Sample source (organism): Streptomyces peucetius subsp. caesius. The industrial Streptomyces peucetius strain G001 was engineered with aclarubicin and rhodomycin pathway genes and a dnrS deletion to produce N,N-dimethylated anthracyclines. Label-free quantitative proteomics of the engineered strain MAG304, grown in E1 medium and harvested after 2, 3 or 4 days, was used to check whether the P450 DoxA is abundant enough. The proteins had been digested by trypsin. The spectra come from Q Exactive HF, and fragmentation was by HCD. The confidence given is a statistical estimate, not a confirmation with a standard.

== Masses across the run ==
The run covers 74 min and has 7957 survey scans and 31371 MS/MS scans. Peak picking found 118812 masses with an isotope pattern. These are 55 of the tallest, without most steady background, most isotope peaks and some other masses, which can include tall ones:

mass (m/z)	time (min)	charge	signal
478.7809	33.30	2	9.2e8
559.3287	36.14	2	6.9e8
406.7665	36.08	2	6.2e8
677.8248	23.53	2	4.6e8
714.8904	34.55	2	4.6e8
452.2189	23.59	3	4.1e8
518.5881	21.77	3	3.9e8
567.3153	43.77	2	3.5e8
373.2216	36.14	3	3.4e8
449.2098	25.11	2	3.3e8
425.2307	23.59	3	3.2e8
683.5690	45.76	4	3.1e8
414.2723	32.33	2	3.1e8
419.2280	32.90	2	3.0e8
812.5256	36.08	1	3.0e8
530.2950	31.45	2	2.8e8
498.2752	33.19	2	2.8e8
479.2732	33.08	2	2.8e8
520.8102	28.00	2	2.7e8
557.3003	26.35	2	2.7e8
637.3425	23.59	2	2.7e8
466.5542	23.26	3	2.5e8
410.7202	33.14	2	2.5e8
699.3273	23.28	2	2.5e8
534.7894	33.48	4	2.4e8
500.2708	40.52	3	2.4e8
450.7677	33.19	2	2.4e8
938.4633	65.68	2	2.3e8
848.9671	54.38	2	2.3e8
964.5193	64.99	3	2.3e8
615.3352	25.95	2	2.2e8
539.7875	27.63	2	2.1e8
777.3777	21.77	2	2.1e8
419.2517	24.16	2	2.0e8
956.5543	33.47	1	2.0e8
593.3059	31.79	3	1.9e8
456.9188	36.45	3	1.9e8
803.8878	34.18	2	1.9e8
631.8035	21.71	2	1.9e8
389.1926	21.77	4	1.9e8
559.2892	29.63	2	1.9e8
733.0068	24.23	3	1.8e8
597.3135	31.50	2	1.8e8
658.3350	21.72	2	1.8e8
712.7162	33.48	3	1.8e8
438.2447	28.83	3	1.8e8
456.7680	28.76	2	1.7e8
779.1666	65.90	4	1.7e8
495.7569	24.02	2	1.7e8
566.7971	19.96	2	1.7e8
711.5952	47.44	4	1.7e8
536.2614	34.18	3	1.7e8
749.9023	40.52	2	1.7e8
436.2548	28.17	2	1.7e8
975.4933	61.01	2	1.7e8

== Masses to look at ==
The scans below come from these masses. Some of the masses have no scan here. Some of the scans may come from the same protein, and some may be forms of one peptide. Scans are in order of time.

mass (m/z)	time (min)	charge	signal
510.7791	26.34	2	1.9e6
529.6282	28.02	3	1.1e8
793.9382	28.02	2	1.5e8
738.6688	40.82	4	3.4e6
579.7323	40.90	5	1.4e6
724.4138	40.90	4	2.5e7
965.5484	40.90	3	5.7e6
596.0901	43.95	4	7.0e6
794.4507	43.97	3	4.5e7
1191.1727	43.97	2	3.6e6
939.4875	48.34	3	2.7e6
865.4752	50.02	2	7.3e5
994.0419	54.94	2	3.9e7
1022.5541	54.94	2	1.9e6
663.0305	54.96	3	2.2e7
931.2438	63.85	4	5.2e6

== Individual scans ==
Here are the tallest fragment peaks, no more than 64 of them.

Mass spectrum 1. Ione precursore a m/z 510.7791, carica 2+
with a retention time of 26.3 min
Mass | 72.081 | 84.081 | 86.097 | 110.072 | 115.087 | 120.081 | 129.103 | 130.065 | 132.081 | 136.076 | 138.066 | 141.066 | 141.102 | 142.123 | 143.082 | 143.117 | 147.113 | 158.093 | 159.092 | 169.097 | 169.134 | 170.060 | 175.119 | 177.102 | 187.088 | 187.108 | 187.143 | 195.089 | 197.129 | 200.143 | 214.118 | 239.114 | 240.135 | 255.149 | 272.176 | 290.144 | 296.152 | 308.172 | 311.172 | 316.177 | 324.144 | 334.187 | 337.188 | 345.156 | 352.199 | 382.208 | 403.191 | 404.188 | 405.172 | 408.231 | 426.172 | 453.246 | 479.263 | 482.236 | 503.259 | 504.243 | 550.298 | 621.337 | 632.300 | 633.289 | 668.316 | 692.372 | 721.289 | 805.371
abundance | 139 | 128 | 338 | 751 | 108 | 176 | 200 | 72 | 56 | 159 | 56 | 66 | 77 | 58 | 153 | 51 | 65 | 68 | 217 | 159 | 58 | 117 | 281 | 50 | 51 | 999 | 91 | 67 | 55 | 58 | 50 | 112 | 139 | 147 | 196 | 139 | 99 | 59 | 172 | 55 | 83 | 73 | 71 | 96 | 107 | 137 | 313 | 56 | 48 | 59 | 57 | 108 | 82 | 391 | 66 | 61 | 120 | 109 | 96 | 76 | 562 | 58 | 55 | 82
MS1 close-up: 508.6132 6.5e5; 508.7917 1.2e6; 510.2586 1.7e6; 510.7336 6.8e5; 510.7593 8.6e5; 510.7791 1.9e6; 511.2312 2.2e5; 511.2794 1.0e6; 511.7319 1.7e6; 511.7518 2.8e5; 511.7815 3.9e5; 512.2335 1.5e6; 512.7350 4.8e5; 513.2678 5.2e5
Labelled peaks: 115.09 a2, 143.08 b2, 169.10 y2-H2O, 187.11 y2, 214.12 b3, 240.14 y3-H2O, 311.17 b4, 337.19 int APAP, 382.21 b5, 453.25 int PAAAAA, 479.26 b6, 550.30 b7, 621.34 b8, 692.37 b9
ID: AAAPAPAAAAAPA (99%)
Protein: Dihydrolipoamide acetyltransferase component of pyruvate dehydrogenase complex (sucB, A0ABY6I6W8)

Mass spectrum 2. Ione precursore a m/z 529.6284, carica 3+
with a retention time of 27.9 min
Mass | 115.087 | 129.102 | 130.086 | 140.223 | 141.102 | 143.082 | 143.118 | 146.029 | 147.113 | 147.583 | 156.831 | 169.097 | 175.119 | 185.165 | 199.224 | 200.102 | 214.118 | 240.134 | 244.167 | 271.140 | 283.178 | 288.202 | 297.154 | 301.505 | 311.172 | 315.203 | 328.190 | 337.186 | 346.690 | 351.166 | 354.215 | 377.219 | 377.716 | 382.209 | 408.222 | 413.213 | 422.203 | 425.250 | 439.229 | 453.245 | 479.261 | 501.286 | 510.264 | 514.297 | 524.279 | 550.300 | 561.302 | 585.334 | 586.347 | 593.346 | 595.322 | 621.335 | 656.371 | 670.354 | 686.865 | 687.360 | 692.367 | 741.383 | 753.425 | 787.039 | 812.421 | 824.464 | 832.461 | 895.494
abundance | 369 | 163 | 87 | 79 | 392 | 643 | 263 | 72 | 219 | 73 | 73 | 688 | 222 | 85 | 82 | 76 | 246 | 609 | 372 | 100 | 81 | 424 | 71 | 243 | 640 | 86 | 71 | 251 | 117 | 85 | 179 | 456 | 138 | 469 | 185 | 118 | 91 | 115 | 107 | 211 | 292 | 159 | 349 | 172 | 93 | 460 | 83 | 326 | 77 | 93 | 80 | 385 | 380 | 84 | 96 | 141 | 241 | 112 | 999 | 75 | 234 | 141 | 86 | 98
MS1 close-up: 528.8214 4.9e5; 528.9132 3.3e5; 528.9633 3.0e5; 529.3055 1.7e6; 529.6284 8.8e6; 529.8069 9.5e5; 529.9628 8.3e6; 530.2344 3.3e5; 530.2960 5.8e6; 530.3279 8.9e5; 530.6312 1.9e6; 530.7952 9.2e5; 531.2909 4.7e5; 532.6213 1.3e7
Compared with scan 1, the neutral mass is about 566.32 Da heavier. Shared peaks include that scan's b2, b3, b4, b5, b6, b7, b8 and b9. Shifted by that mass: scan 1's y2 to 753.43 (y8 here).
Labelled peaks: 115.09 a2, 129.10 y1-H2O, 130.09 y1-NH3, 141.10 int AP-CO, 143.08 b2, 147.11 y1, 169.10 int AP, 200.10 int AQ, 214.12 b3, 240.13 int AAP, 244.17 y2, 271.14 int AAQ, 283.18 a4, 297.15 int QAP, 311.17 b4, 315.20 y3, 337.19 int APAP, 354.22 a5, 377.22 y8++, 382.21 b5, 408.22 int PAPAA, 425.25 y4-H2O, 439.23 int PAAAQ, 453.25 int PAAAAA, 479.26 b6, 510.26 int PAAAQA, 514.30 y5, 550.30 b7, 585.33 y6, 621.34 b8, 656.37 y7, 692.37 b9, 753.43 y8, 824.46 y9, 895.49 y10
ID: AAAPAPAAAAAPAAAQAPK (99%)
Protein: Dihydrolipoamide acetyltransferase component of pyruvate dehydrogenase complex (sucB, A0ABY6I6W8)

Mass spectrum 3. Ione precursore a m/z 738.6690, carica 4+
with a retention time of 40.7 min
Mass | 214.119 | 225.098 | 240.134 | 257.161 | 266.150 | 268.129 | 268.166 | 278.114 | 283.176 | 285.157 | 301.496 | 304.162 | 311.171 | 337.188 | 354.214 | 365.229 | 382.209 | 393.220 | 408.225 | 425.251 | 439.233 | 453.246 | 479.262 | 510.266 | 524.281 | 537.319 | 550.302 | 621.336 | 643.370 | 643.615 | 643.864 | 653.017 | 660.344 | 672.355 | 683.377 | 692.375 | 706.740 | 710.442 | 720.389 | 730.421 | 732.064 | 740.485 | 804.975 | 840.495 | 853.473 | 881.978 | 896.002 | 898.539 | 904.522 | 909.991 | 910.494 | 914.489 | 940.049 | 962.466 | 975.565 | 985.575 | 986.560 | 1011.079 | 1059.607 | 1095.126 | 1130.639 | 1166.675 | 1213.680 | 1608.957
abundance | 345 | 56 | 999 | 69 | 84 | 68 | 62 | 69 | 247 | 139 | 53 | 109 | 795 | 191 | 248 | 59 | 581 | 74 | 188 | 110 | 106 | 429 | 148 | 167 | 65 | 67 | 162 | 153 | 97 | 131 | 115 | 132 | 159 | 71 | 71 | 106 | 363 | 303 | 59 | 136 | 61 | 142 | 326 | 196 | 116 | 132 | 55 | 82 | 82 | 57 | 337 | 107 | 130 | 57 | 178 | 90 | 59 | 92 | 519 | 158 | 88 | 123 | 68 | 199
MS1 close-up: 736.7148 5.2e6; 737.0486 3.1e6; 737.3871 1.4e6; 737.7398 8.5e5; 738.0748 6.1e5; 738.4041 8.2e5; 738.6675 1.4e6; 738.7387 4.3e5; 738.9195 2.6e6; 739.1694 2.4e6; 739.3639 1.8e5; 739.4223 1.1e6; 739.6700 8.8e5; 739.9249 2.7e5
Against scan 2, the neutral mass is about 1364.78 Da heavier. The peaks in common include scan 2's b3, b4, b5, b6, b7, b8 and b9. Moved by the same mass, divided by the ion's charge: scan 2's y2 to 1608.96 (y14 here), y8++ to 1059.61 (y20++ here).
Labelled peaks: 214.12 b3, 240.13 int AAP, 266.15 int PAP, 283.18 a4, 285.16 int AAAA, 311.17 b4, 337.19 int APAP, 354.21 a5, 382.21 b5, 408.23 int PAPAA, 439.23 int PAAAQ, 453.25 int PAAAAA, 479.26 b6, 510.27 int PAAAQA, 550.30 b7, 621.34 b8, 692.38 b9, 706.74 y20+++, 730.42 y21+++, 804.98 y14++, 840.50 y15++, 896.00 y16-NH3++, 898.54 y8, 904.52 y16++, 940.05 y17++, 975.57 y18++, 985.58 y9, 1011.08 y19++, 1059.61 y20++, 1095.13 y21++, 1130.64 y22++, 1213.68 y11, 1608.96 y14
ID: AAAPAPAAAAAPAAAQAPK[Carbamidomethyl]LEVSPLRGQTVK (70%)
Protein: Dihydrolipoamide acetyltransferase component of pyruvate dehydrogenase complex (sucB, A0ABY6I6W8), if the peptide is right

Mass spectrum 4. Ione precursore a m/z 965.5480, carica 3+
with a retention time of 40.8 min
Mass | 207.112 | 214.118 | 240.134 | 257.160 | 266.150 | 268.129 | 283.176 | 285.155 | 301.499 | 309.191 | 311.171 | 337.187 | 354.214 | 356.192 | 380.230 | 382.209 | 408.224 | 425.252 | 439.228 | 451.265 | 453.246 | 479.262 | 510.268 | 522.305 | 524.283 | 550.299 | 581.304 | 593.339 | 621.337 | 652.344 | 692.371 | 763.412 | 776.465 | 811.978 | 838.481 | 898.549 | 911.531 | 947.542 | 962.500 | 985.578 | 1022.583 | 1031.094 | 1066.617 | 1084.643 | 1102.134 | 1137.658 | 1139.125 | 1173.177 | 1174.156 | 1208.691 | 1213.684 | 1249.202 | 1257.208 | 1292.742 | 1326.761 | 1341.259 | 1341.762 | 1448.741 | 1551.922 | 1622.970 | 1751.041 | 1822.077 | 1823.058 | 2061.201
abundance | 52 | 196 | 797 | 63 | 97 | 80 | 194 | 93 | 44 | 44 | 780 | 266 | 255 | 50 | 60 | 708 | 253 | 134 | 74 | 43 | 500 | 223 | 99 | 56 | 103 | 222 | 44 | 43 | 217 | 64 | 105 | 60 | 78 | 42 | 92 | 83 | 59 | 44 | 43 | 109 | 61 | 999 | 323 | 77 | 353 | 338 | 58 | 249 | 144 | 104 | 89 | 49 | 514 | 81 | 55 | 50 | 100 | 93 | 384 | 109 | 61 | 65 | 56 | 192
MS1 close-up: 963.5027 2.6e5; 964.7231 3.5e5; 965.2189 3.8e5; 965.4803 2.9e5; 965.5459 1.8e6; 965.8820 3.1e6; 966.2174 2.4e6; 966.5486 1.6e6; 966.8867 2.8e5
Compared with scan 2, this peptide measures about 1307.76 Da heavier. Recurring here: scan 2's b3, b4, b5, b6, b7, b8 and b9. Shifted by that mass, divided by the ion's charge: scan 2's y2 to 1551.92 (y14 here), y3 to 1622.97 (y15 here), y5 to 1822.08 (y17 here), y8 to 2061.20 (y20 here), y8++ to 1031.09 (y20++ here).
Labelled peaks: 214.12 b3, 240.13 int AAP, 266.15 int PAP, 283.18 a4, 285.16 int AAAA, 311.17 b4, 337.19 int APAP, 354.21 a5, 382.21 b5, 408.22 int PAPAA, 425.25 int QAPK, 439.23 int PAAAQ, 451.27 a6, 453.25 int PAAAAA, 479.26 b6, 510.27 int PAAAQA, 522.31 a7, 550.30 b7, 593.34 a8, 621.34 b8, 692.37 b9, 763.41 b10, 776.47 y14++, 811.98 y15++, 898.55 y8, 911.53 y17++, 985.58 y9, 1022.58 y20-NH3++, 1031.09 y20++, 1066.62 y21++, 1084.64 y10, 1102.13 y22++, 1137.66 y23++, 1173.18 y24++, 1208.69 y25++, 1213.68 y11, 1257.21 y26++, 1292.74 y27++, 1326.76 y12, 1341.26 y28++, 1341.76 y28++ isotope, 1551.92 y14, 1622.97 y15, 1751.04 y16, 1822.08 y17, 2061.20 y20
ID: AAAPAPAAAAAPAAAQAPKLEVSPLRGQTVK (99%)
Protein: Dihydrolipoamide acetyltransferase component of pyruvate dehydrogenase complex (sucB, A0ABY6I6W8)

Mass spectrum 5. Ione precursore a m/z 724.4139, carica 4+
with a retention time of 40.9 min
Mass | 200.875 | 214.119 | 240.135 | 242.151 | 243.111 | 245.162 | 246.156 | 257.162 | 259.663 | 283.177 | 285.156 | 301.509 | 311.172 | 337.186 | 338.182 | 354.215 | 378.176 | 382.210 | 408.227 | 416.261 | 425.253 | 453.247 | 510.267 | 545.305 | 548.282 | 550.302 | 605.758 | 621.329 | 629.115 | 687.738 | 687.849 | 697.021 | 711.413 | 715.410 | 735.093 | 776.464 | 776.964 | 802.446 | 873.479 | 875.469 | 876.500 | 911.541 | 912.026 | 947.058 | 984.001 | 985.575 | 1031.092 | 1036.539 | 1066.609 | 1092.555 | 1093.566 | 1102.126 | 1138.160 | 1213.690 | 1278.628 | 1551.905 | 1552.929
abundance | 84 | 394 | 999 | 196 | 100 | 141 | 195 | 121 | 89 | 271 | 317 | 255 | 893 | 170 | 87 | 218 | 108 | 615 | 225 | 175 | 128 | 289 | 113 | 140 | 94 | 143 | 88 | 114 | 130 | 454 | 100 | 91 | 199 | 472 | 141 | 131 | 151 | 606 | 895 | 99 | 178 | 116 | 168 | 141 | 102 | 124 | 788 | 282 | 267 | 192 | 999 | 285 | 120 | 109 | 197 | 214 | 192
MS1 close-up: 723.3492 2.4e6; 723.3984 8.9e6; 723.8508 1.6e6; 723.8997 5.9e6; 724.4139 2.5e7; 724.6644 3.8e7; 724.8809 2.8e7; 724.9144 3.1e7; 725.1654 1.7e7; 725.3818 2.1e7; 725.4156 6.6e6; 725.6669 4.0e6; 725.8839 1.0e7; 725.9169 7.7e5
Same neutral mass as scan 4, in a different charge state and at about the same time. Shared peaks include that scan's y9, y11, y14, y14++, y17++, y20++, y21++ and y22++.
Labelled peaks: 214.12 b3, 240.14 int AAP, 283.18 a4, 285.16 int AAAA, 311.17 b4, 337.19 int APAP, 354.22 a5, 382.21 b5, 408.23 int PAPAA, 425.25 int QAPK, 453.25 int PAAAAA, 510.27 int PAAAQA, 550.30 b7, 621.33 b8, 687.74 y20+++, 711.41 y21+++, 735.09 y22+++, 776.46 y14++, 776.96 y14++ isotope, 911.54 y17++, 947.06 y18++, 985.58 y9, 1031.09 y20++, 1066.61 y21++, 1102.13 y22++, 1213.69 y11, 1551.91 y14
ID: AAAPAPAAAAAPAAAQAPKLEVSPLRGQTVK (90%)
Protein: Dihydrolipoamide acetyltransferase component of pyruvate dehydrogenase complex (sucB, A0ABY6I6W8)
Probably mixed in: AVGQGYASGLEGIAR (2+, m/z 724.88): 246.16 y2, 416.26 y4, 545.31 y5, 715.41 y7, 802.45 y8, 873.48 y9, 1036.54 y10, 1093.57 y11

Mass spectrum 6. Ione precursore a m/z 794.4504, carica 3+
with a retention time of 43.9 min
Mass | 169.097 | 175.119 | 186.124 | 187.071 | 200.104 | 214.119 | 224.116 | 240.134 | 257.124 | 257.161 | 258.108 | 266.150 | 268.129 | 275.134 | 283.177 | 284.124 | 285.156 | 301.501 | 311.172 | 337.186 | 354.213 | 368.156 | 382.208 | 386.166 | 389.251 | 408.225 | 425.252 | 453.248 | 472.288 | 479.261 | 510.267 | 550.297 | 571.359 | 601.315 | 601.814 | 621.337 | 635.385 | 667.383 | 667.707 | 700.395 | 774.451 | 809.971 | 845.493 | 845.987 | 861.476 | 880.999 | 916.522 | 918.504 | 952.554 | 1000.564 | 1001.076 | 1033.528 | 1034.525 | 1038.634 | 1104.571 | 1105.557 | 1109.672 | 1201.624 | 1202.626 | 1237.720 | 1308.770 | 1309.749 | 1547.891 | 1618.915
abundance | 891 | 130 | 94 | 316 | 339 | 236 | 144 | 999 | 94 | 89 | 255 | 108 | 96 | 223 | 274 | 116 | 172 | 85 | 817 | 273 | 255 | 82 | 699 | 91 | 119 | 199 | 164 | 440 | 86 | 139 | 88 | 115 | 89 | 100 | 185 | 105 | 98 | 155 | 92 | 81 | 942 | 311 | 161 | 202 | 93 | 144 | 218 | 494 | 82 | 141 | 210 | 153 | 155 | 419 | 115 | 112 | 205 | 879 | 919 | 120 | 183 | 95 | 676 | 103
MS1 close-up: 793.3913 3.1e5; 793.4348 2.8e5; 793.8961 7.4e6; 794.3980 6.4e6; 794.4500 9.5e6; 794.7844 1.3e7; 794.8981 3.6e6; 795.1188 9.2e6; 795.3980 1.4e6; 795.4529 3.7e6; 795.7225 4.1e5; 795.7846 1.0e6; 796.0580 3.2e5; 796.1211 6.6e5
Relative to scan 4, the neutral mass is about 513.29 Da lighter. Shared peaks include that scan's b3, b4, b5, b6, b7 and b8. Moved by the same mass: that scan's y9 to 472.29 (y4 here), y10 to 571.36 (y5 here), y11 to 700.40 (y6 here), y14 to 1038.63 (y9 here), y15 to 1109.67 (y10 here).
Labelled peaks: 175.12 y1, 186.12 a3, 214.12 b3, 240.13 int AAP, 266.15 int PAP, 283.18 a4, 285.16 int AAAA, 311.17 b4, 337.19 int APAP, 354.21 a5, 382.21 b5, 408.23 int PAPAA, 425.25 int QAPK, 453.25 int PAAAAA, 472.29 y4, 479.26 b6, 510.27 int PAAAQA, 550.30 b7, 571.36 y5, 621.34 b8, 700.40 y6, 774.45 y15++, 809.97 y16++, 845.49 y17++, 881.00 y18++, 916.52 y19++, 1000.56 y21++, 1038.63 y9, 1109.67 y10, 1237.72 y11, 1308.77 y12, 1547.89 y15, 1618.92 y16
ID: AAAPAPAAAAAPAAAQAPKLEVSPLR (99%)
Protein: Dihydrolipoamide acetyltransferase component of pyruvate dehydrogenase complex (sucB, A0ABY6I6W8)
Probably mixed in: ADAQPADGPEFVTLR (2+, m/z 793.90): 187.07 b2, 258.11 b3, 386.17 b4, 389.25 y3, 635.39 y5, 918.50 y8, 1033.53 y9, 1104.57 y10, 1201.62 y11

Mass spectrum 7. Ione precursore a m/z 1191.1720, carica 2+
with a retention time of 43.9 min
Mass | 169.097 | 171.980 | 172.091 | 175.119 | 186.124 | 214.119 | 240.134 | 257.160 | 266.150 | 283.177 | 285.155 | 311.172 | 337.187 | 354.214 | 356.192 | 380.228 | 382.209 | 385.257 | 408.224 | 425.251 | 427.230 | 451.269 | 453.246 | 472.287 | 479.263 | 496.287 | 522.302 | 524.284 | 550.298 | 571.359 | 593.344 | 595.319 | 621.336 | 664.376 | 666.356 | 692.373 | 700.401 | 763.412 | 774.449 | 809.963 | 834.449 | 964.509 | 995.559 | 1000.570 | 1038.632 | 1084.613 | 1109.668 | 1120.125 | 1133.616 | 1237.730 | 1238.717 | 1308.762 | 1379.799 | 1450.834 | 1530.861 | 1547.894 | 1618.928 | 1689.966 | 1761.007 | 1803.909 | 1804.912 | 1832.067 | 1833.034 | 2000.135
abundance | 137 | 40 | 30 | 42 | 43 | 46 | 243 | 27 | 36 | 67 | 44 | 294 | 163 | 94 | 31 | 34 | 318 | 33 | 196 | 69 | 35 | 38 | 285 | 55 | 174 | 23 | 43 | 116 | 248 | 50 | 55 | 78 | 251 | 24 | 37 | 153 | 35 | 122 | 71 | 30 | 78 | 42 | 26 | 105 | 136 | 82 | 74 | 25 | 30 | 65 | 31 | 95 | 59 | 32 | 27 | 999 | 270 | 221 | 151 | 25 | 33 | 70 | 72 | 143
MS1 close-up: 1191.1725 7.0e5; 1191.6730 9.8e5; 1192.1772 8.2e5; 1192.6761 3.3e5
Same neutral mass as scan 6, in a different charge state and at about the same time. Recurring here: that scan's y10, y11, y12, y15, y15++, y16, y16++ and y21++.
Labelled peaks: 169.10 int AP, 175.12 y1, 186.12 a3, 214.12 b3, 240.13 int AAP, 266.15 int PAP, 283.18 a4, 285.16 int AAAA, 311.17 b4, 337.19 int APAP, 354.21 a5, 382.21 b5, 385.26 y3, 408.22 int PAPAA, 425.25 int QAPK, 451.27 a6, 453.25 int PAAAAA, 472.29 y4, 479.26 b6, 522.30 a7, 550.30 b7, 571.36 y5, 593.34 a8, 621.34 b8, 664.38 a9, 692.37 b9, 700.40 y6, 763.41 b10, 774.45 y15++, 809.96 y16++, 834.45 b11, 1000.57 y21++, 1038.63 y9, 1084.61 y23++, 1109.67 y10, 1120.13 y24++, 1237.73 y11, 1308.76 y12, 1379.80 y13, 1450.83 y14, 1530.86 y15-NH3, 1547.89 y15, 1618.93 y16, 1689.97 y17, 1761.01 y18, 2000.14 y21
ID: AAAPAPAAAAAPAAAQAPKLEVSPLR (99%)
Protein: Dihydrolipoamide acetyltransferase component of pyruvate dehydrogenase complex (sucB, A0ABY6I6W8)

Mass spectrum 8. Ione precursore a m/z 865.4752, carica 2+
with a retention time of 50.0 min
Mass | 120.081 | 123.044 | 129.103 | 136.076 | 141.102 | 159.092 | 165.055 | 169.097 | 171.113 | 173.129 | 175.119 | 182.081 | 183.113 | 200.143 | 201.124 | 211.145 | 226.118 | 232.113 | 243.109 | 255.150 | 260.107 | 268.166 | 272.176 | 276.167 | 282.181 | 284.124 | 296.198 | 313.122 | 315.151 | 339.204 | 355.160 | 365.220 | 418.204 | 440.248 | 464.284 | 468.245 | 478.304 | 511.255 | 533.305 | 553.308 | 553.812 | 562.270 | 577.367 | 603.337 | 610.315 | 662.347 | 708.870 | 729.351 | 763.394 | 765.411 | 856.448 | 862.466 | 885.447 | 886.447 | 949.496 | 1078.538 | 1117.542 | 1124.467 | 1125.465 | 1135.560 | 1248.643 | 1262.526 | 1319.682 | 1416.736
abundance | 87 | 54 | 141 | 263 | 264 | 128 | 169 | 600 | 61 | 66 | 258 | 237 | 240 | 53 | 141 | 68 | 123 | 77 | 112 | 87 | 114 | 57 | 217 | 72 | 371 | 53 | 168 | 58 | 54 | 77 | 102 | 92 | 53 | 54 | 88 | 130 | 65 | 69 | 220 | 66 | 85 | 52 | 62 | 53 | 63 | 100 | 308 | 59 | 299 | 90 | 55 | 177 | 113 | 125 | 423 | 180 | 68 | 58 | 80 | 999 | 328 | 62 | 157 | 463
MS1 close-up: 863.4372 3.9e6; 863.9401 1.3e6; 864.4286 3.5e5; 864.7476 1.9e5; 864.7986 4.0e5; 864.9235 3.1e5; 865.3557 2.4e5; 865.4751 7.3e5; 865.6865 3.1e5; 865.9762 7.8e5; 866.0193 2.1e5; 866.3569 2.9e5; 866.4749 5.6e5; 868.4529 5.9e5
Labelled peaks: 141.10 int PA-CO, 169.10 int PA, 171.11 int LG, 173.13 a2, 175.12 y1, 183.11 b2-H2O, 201.12 b2, 211.15 int LP, 276.17 y2, 282.18 int LPA, 296.20 b3-H2O, 339.20 int PALG, 464.28 b5-H2O, 468.25 int PALGE, 533.31 y5, 577.37 b6-H2O, 662.35 y6, 708.87 y14++, 763.39 y7, 765.41 y15++, 862.47 y8, 949.50 y9, 1078.54 y10, 1117.54 y11-H2O, 1135.56 y11, 1248.64 y12, 1319.68 y13, 1416.74 y14
ID: VTLPALGESVTEGTVTR (99%)
Protein: Dihydrolipoamide acetyltransferase component of pyruvate dehydrogenase complex (sucB, A0ABY6I6W8)

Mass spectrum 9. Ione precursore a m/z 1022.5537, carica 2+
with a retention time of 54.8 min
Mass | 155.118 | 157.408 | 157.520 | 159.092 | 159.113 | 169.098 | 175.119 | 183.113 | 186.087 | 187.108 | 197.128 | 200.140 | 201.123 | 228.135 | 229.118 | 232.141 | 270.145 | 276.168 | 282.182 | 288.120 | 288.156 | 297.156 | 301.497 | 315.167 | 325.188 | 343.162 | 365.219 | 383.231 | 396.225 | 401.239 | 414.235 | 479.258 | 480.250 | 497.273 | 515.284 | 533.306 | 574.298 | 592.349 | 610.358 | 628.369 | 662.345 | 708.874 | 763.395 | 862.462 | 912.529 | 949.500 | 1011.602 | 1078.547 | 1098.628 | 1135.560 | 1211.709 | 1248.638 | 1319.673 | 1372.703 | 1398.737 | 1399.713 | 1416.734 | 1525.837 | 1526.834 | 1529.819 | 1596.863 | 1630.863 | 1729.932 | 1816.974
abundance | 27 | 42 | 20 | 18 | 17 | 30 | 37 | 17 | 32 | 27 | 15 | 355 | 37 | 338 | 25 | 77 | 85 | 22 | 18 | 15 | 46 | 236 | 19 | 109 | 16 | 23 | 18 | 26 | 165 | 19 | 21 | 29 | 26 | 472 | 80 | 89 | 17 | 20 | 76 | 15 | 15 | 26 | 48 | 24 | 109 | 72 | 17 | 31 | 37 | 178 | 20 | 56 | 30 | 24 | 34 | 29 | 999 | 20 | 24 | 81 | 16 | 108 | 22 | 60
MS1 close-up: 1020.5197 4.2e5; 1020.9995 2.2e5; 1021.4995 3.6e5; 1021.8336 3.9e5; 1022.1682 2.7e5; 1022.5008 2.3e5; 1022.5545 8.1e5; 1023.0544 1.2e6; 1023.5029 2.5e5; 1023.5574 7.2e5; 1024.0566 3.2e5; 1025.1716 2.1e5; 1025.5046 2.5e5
Relative to scan 8, the neutral mass is about 314.16 Da heavier. Shared peaks include scan 8's y8, y9, y10, y11, y12, y13, y14 and y14++. Moved by the same mass: scan 8's b2 to 515.28 (b5 here).
Labelled peaks: 159.11 int VS-CO, 169.10 int PA, 175.12 y1, 183.11 int VT-H2O, 187.11 int VS, 200.14 a2, 201.12 int VT, 228.14 b2, 270.15 int SVT-H2O, 276.17 y2, 282.18 int LPA, 288.12 int TEG, 288.16 int SVT, 297.16 b3-H2O, 315.17 b3, 383.23 int TLPA, 396.23 b4-H2O, 401.24 int SVTL, 414.24 b4, 497.27 b5-H2O, 515.28 b5, 533.31 y5, 610.36 b6-H2O, 628.37 b6, 662.35 y6, 708.87 y14++, 763.40 y7, 862.46 y8, 949.50 y9, 1078.55 y10, 1135.56 y11, 1248.64 y12, 1319.67 y13, 1398.74 y14-H2O, 1399.71 y14-NH3, 1416.73 y14, 1529.82 y15, 1630.86 y16, 1729.93 y17, 1816.97 y18
ID: [Carbamidomethyl]-AVSVTLPALGESVTEGTVTR (70%)
Protein: Dihydrolipoamide acetyltransferase component of pyruvate dehydrogenase complex (sucB, A0ABY6I6W8), if the peptide is right

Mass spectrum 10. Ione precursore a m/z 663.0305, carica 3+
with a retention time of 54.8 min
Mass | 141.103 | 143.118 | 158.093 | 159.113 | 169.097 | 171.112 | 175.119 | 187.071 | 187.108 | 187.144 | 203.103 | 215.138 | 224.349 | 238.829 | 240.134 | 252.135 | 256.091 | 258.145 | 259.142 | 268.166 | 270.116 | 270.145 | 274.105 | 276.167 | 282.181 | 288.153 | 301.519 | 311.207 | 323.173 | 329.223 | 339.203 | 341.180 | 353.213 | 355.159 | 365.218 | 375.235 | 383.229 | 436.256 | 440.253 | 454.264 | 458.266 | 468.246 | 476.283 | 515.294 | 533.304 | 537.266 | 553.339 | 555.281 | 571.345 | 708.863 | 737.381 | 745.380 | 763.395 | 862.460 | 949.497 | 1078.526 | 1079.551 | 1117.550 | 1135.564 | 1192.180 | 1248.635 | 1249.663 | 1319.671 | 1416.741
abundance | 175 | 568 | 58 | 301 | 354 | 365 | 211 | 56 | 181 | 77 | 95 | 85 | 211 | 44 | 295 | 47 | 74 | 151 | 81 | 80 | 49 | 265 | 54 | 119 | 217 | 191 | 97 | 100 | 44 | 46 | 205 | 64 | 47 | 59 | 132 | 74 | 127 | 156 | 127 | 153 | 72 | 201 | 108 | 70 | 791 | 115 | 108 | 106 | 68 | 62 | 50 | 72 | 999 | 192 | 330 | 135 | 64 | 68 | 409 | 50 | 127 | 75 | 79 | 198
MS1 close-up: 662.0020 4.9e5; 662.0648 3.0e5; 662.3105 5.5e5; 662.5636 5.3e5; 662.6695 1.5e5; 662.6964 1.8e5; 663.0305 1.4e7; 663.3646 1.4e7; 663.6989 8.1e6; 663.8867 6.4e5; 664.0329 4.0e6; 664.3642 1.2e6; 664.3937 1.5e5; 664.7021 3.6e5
Against scan 8, the neutral mass is about 257.13 Da heavier. The peaks in common include scan 8's y8, y9, y10, y11, y12, y13, y14 and y14++. Shifted by that mass: scan 8's b2 to 458.27 (b5 here).
Labelled peaks: 141.10 int PA-CO, 143.12 a2, 158.09 y1-NH3, 159.11 int VS-CO, 169.10 int PA, 171.11 b2, 175.12 y1, 187.07 int GE, 187.11 int VS, 187.14 int TL-CO, 215.14 int TL, 240.13 b3-H2O, 256.09 int GES-H2O, 258.15 b3, 259.14 y2-NH3, 274.11 int GES, 276.17 y2, 282.18 int LPA, 339.20 b4-H2O, 375.24 y3, 383.23 int TLPA, 440.25 b5-H2O, 458.27 b5, 468.25 int PALGE, 476.28 y4, 515.29 y5-H2O, 533.30 y5, 553.34 b6-H2O, 555.28 int PALGES, 571.35 b6, 708.86 y14++, 745.38 y7-H2O, 763.40 y7, 862.46 y8, 949.50 y9, 1078.53 y10, 1117.55 y11-H2O, 1135.56 y11, 1248.64 y12, 1319.67 y13, 1416.74 y14
ID: AVSVTLPALGESVTEGTVTR (99%)
Protein: Dihydrolipoamide acetyltransferase component of pyruvate dehydrogenase complex (sucB, A0ABY6I6W8)

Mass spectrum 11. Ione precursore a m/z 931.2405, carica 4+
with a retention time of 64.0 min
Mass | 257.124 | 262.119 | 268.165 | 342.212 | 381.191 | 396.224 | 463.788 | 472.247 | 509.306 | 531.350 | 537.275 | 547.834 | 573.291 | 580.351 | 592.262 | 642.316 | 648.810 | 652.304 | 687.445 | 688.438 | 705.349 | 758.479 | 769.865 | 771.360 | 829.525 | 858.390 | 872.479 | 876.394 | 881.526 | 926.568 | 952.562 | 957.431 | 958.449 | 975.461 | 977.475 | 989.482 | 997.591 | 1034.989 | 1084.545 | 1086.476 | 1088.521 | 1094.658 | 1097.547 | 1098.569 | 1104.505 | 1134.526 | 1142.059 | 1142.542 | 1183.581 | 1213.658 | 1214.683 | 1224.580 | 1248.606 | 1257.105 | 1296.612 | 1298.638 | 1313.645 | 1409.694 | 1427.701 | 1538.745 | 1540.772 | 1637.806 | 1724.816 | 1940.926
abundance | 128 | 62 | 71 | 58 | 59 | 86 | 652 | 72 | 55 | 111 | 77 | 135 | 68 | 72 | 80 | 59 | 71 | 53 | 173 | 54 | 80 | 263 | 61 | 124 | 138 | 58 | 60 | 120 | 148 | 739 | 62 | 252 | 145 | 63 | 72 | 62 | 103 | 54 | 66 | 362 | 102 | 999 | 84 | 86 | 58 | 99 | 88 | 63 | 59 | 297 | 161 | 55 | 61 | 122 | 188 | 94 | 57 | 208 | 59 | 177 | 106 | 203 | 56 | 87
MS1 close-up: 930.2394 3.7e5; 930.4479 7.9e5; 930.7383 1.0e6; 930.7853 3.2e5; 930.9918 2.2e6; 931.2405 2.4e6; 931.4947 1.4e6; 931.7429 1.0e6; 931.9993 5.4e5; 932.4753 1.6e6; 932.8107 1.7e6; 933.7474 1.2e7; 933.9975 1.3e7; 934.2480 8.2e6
Labelled peaks: 396.22 int PAAGV, 463.79 y10++, 509.31 int PAAGVL, 531.35 y5, 547.83 y12++, 592.26 b11++, 642.32 b6, 648.81 b12++, 687.45 y7, 705.35 b13++, 758.48 y8, 769.87 b14++, 771.36 b7, 829.53 y9, 881.53 y18-H2O++, 926.57 y10, 957.43 b9, 997.59 y11, 1034.99 b19++, 1084.55 b20++, 1086.48 b10, 1094.66 y12, 1142.06 b21++, 1183.58 b22-H2O++, 1248.61 b23-NH3++, 1257.11 b23++, 1296.61 b12, 1313.65 b24++, 1409.69 b13, 1538.75 b14, 1637.81 b15, 1724.82 b16, 1940.93 b18
ID: AEGERVEADEPLLEVSTDKVDTEIPAPAAGVLASIK at M+2 (99%)
Protein: Dihydrolipoamide acetyltransferase component of pyruvate dehydrogenase complex (sucB, A0ABY6I6W8)

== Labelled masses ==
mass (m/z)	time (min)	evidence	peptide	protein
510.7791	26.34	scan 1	AAAPAPAAAAAPA	sucB
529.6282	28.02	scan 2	AAAPAPAAAAAPAAAQAPK	sucB
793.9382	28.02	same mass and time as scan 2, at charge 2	AAAPAPAAAAAPAAAQAPK	sucB
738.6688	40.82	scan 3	AAAPAPAAAAAPAAAQAPK[Carbamidomethyl]LEVSPLRGQTVK (uncertain)	sucB, if the peptide is right
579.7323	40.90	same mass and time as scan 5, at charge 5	AAAPAPAAAAAPAAAQAPKLEVSPLRGQTVK	sucB
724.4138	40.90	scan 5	AAAPAPAAAAAPAAAQAPKLEVSPLRGQTVK	sucB
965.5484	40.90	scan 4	AAAPAPAAAAAPAAAQAPKLEVSPLRGQTVK	sucB
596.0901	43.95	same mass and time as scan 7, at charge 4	AAAPAPAAAAAPAAAQAPKLEVSPLR	sucB
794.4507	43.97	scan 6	AAAPAPAAAAAPAAAQAPKLEVSPLR	sucB
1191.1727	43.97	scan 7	AAAPAPAAAAAPAAAQAPKLEVSPLR	sucB
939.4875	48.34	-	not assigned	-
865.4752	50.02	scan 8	VTLPALGESVTEGTVTR	sucB
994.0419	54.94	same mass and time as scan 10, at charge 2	AVSVTLPALGESVTEGTVTR	sucB
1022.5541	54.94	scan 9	[Carbamidomethyl]-AVSVTLPALGESVTEGTVTR (uncertain)	sucB, if the peptide is right
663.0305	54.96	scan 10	AVSVTLPALGESVTEGTVTR	sucB
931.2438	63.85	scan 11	AEGERVEADEPLLEVSTDKVDTEIPAPAAGVLASIK at M+2	sucB

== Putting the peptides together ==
- Scans 1, 2, 4, 5, 6, 7, 8, 10 and 11: 7 peptides of Dihydrolipoamide acetyltransferase component of pyruvate dehydrogenase complex (sucB, A0ABY6I6W8). These scans cover residues 2-21, 25-60 and 344-374 of its 607 residues. Scans 3 and 9 may belong here too.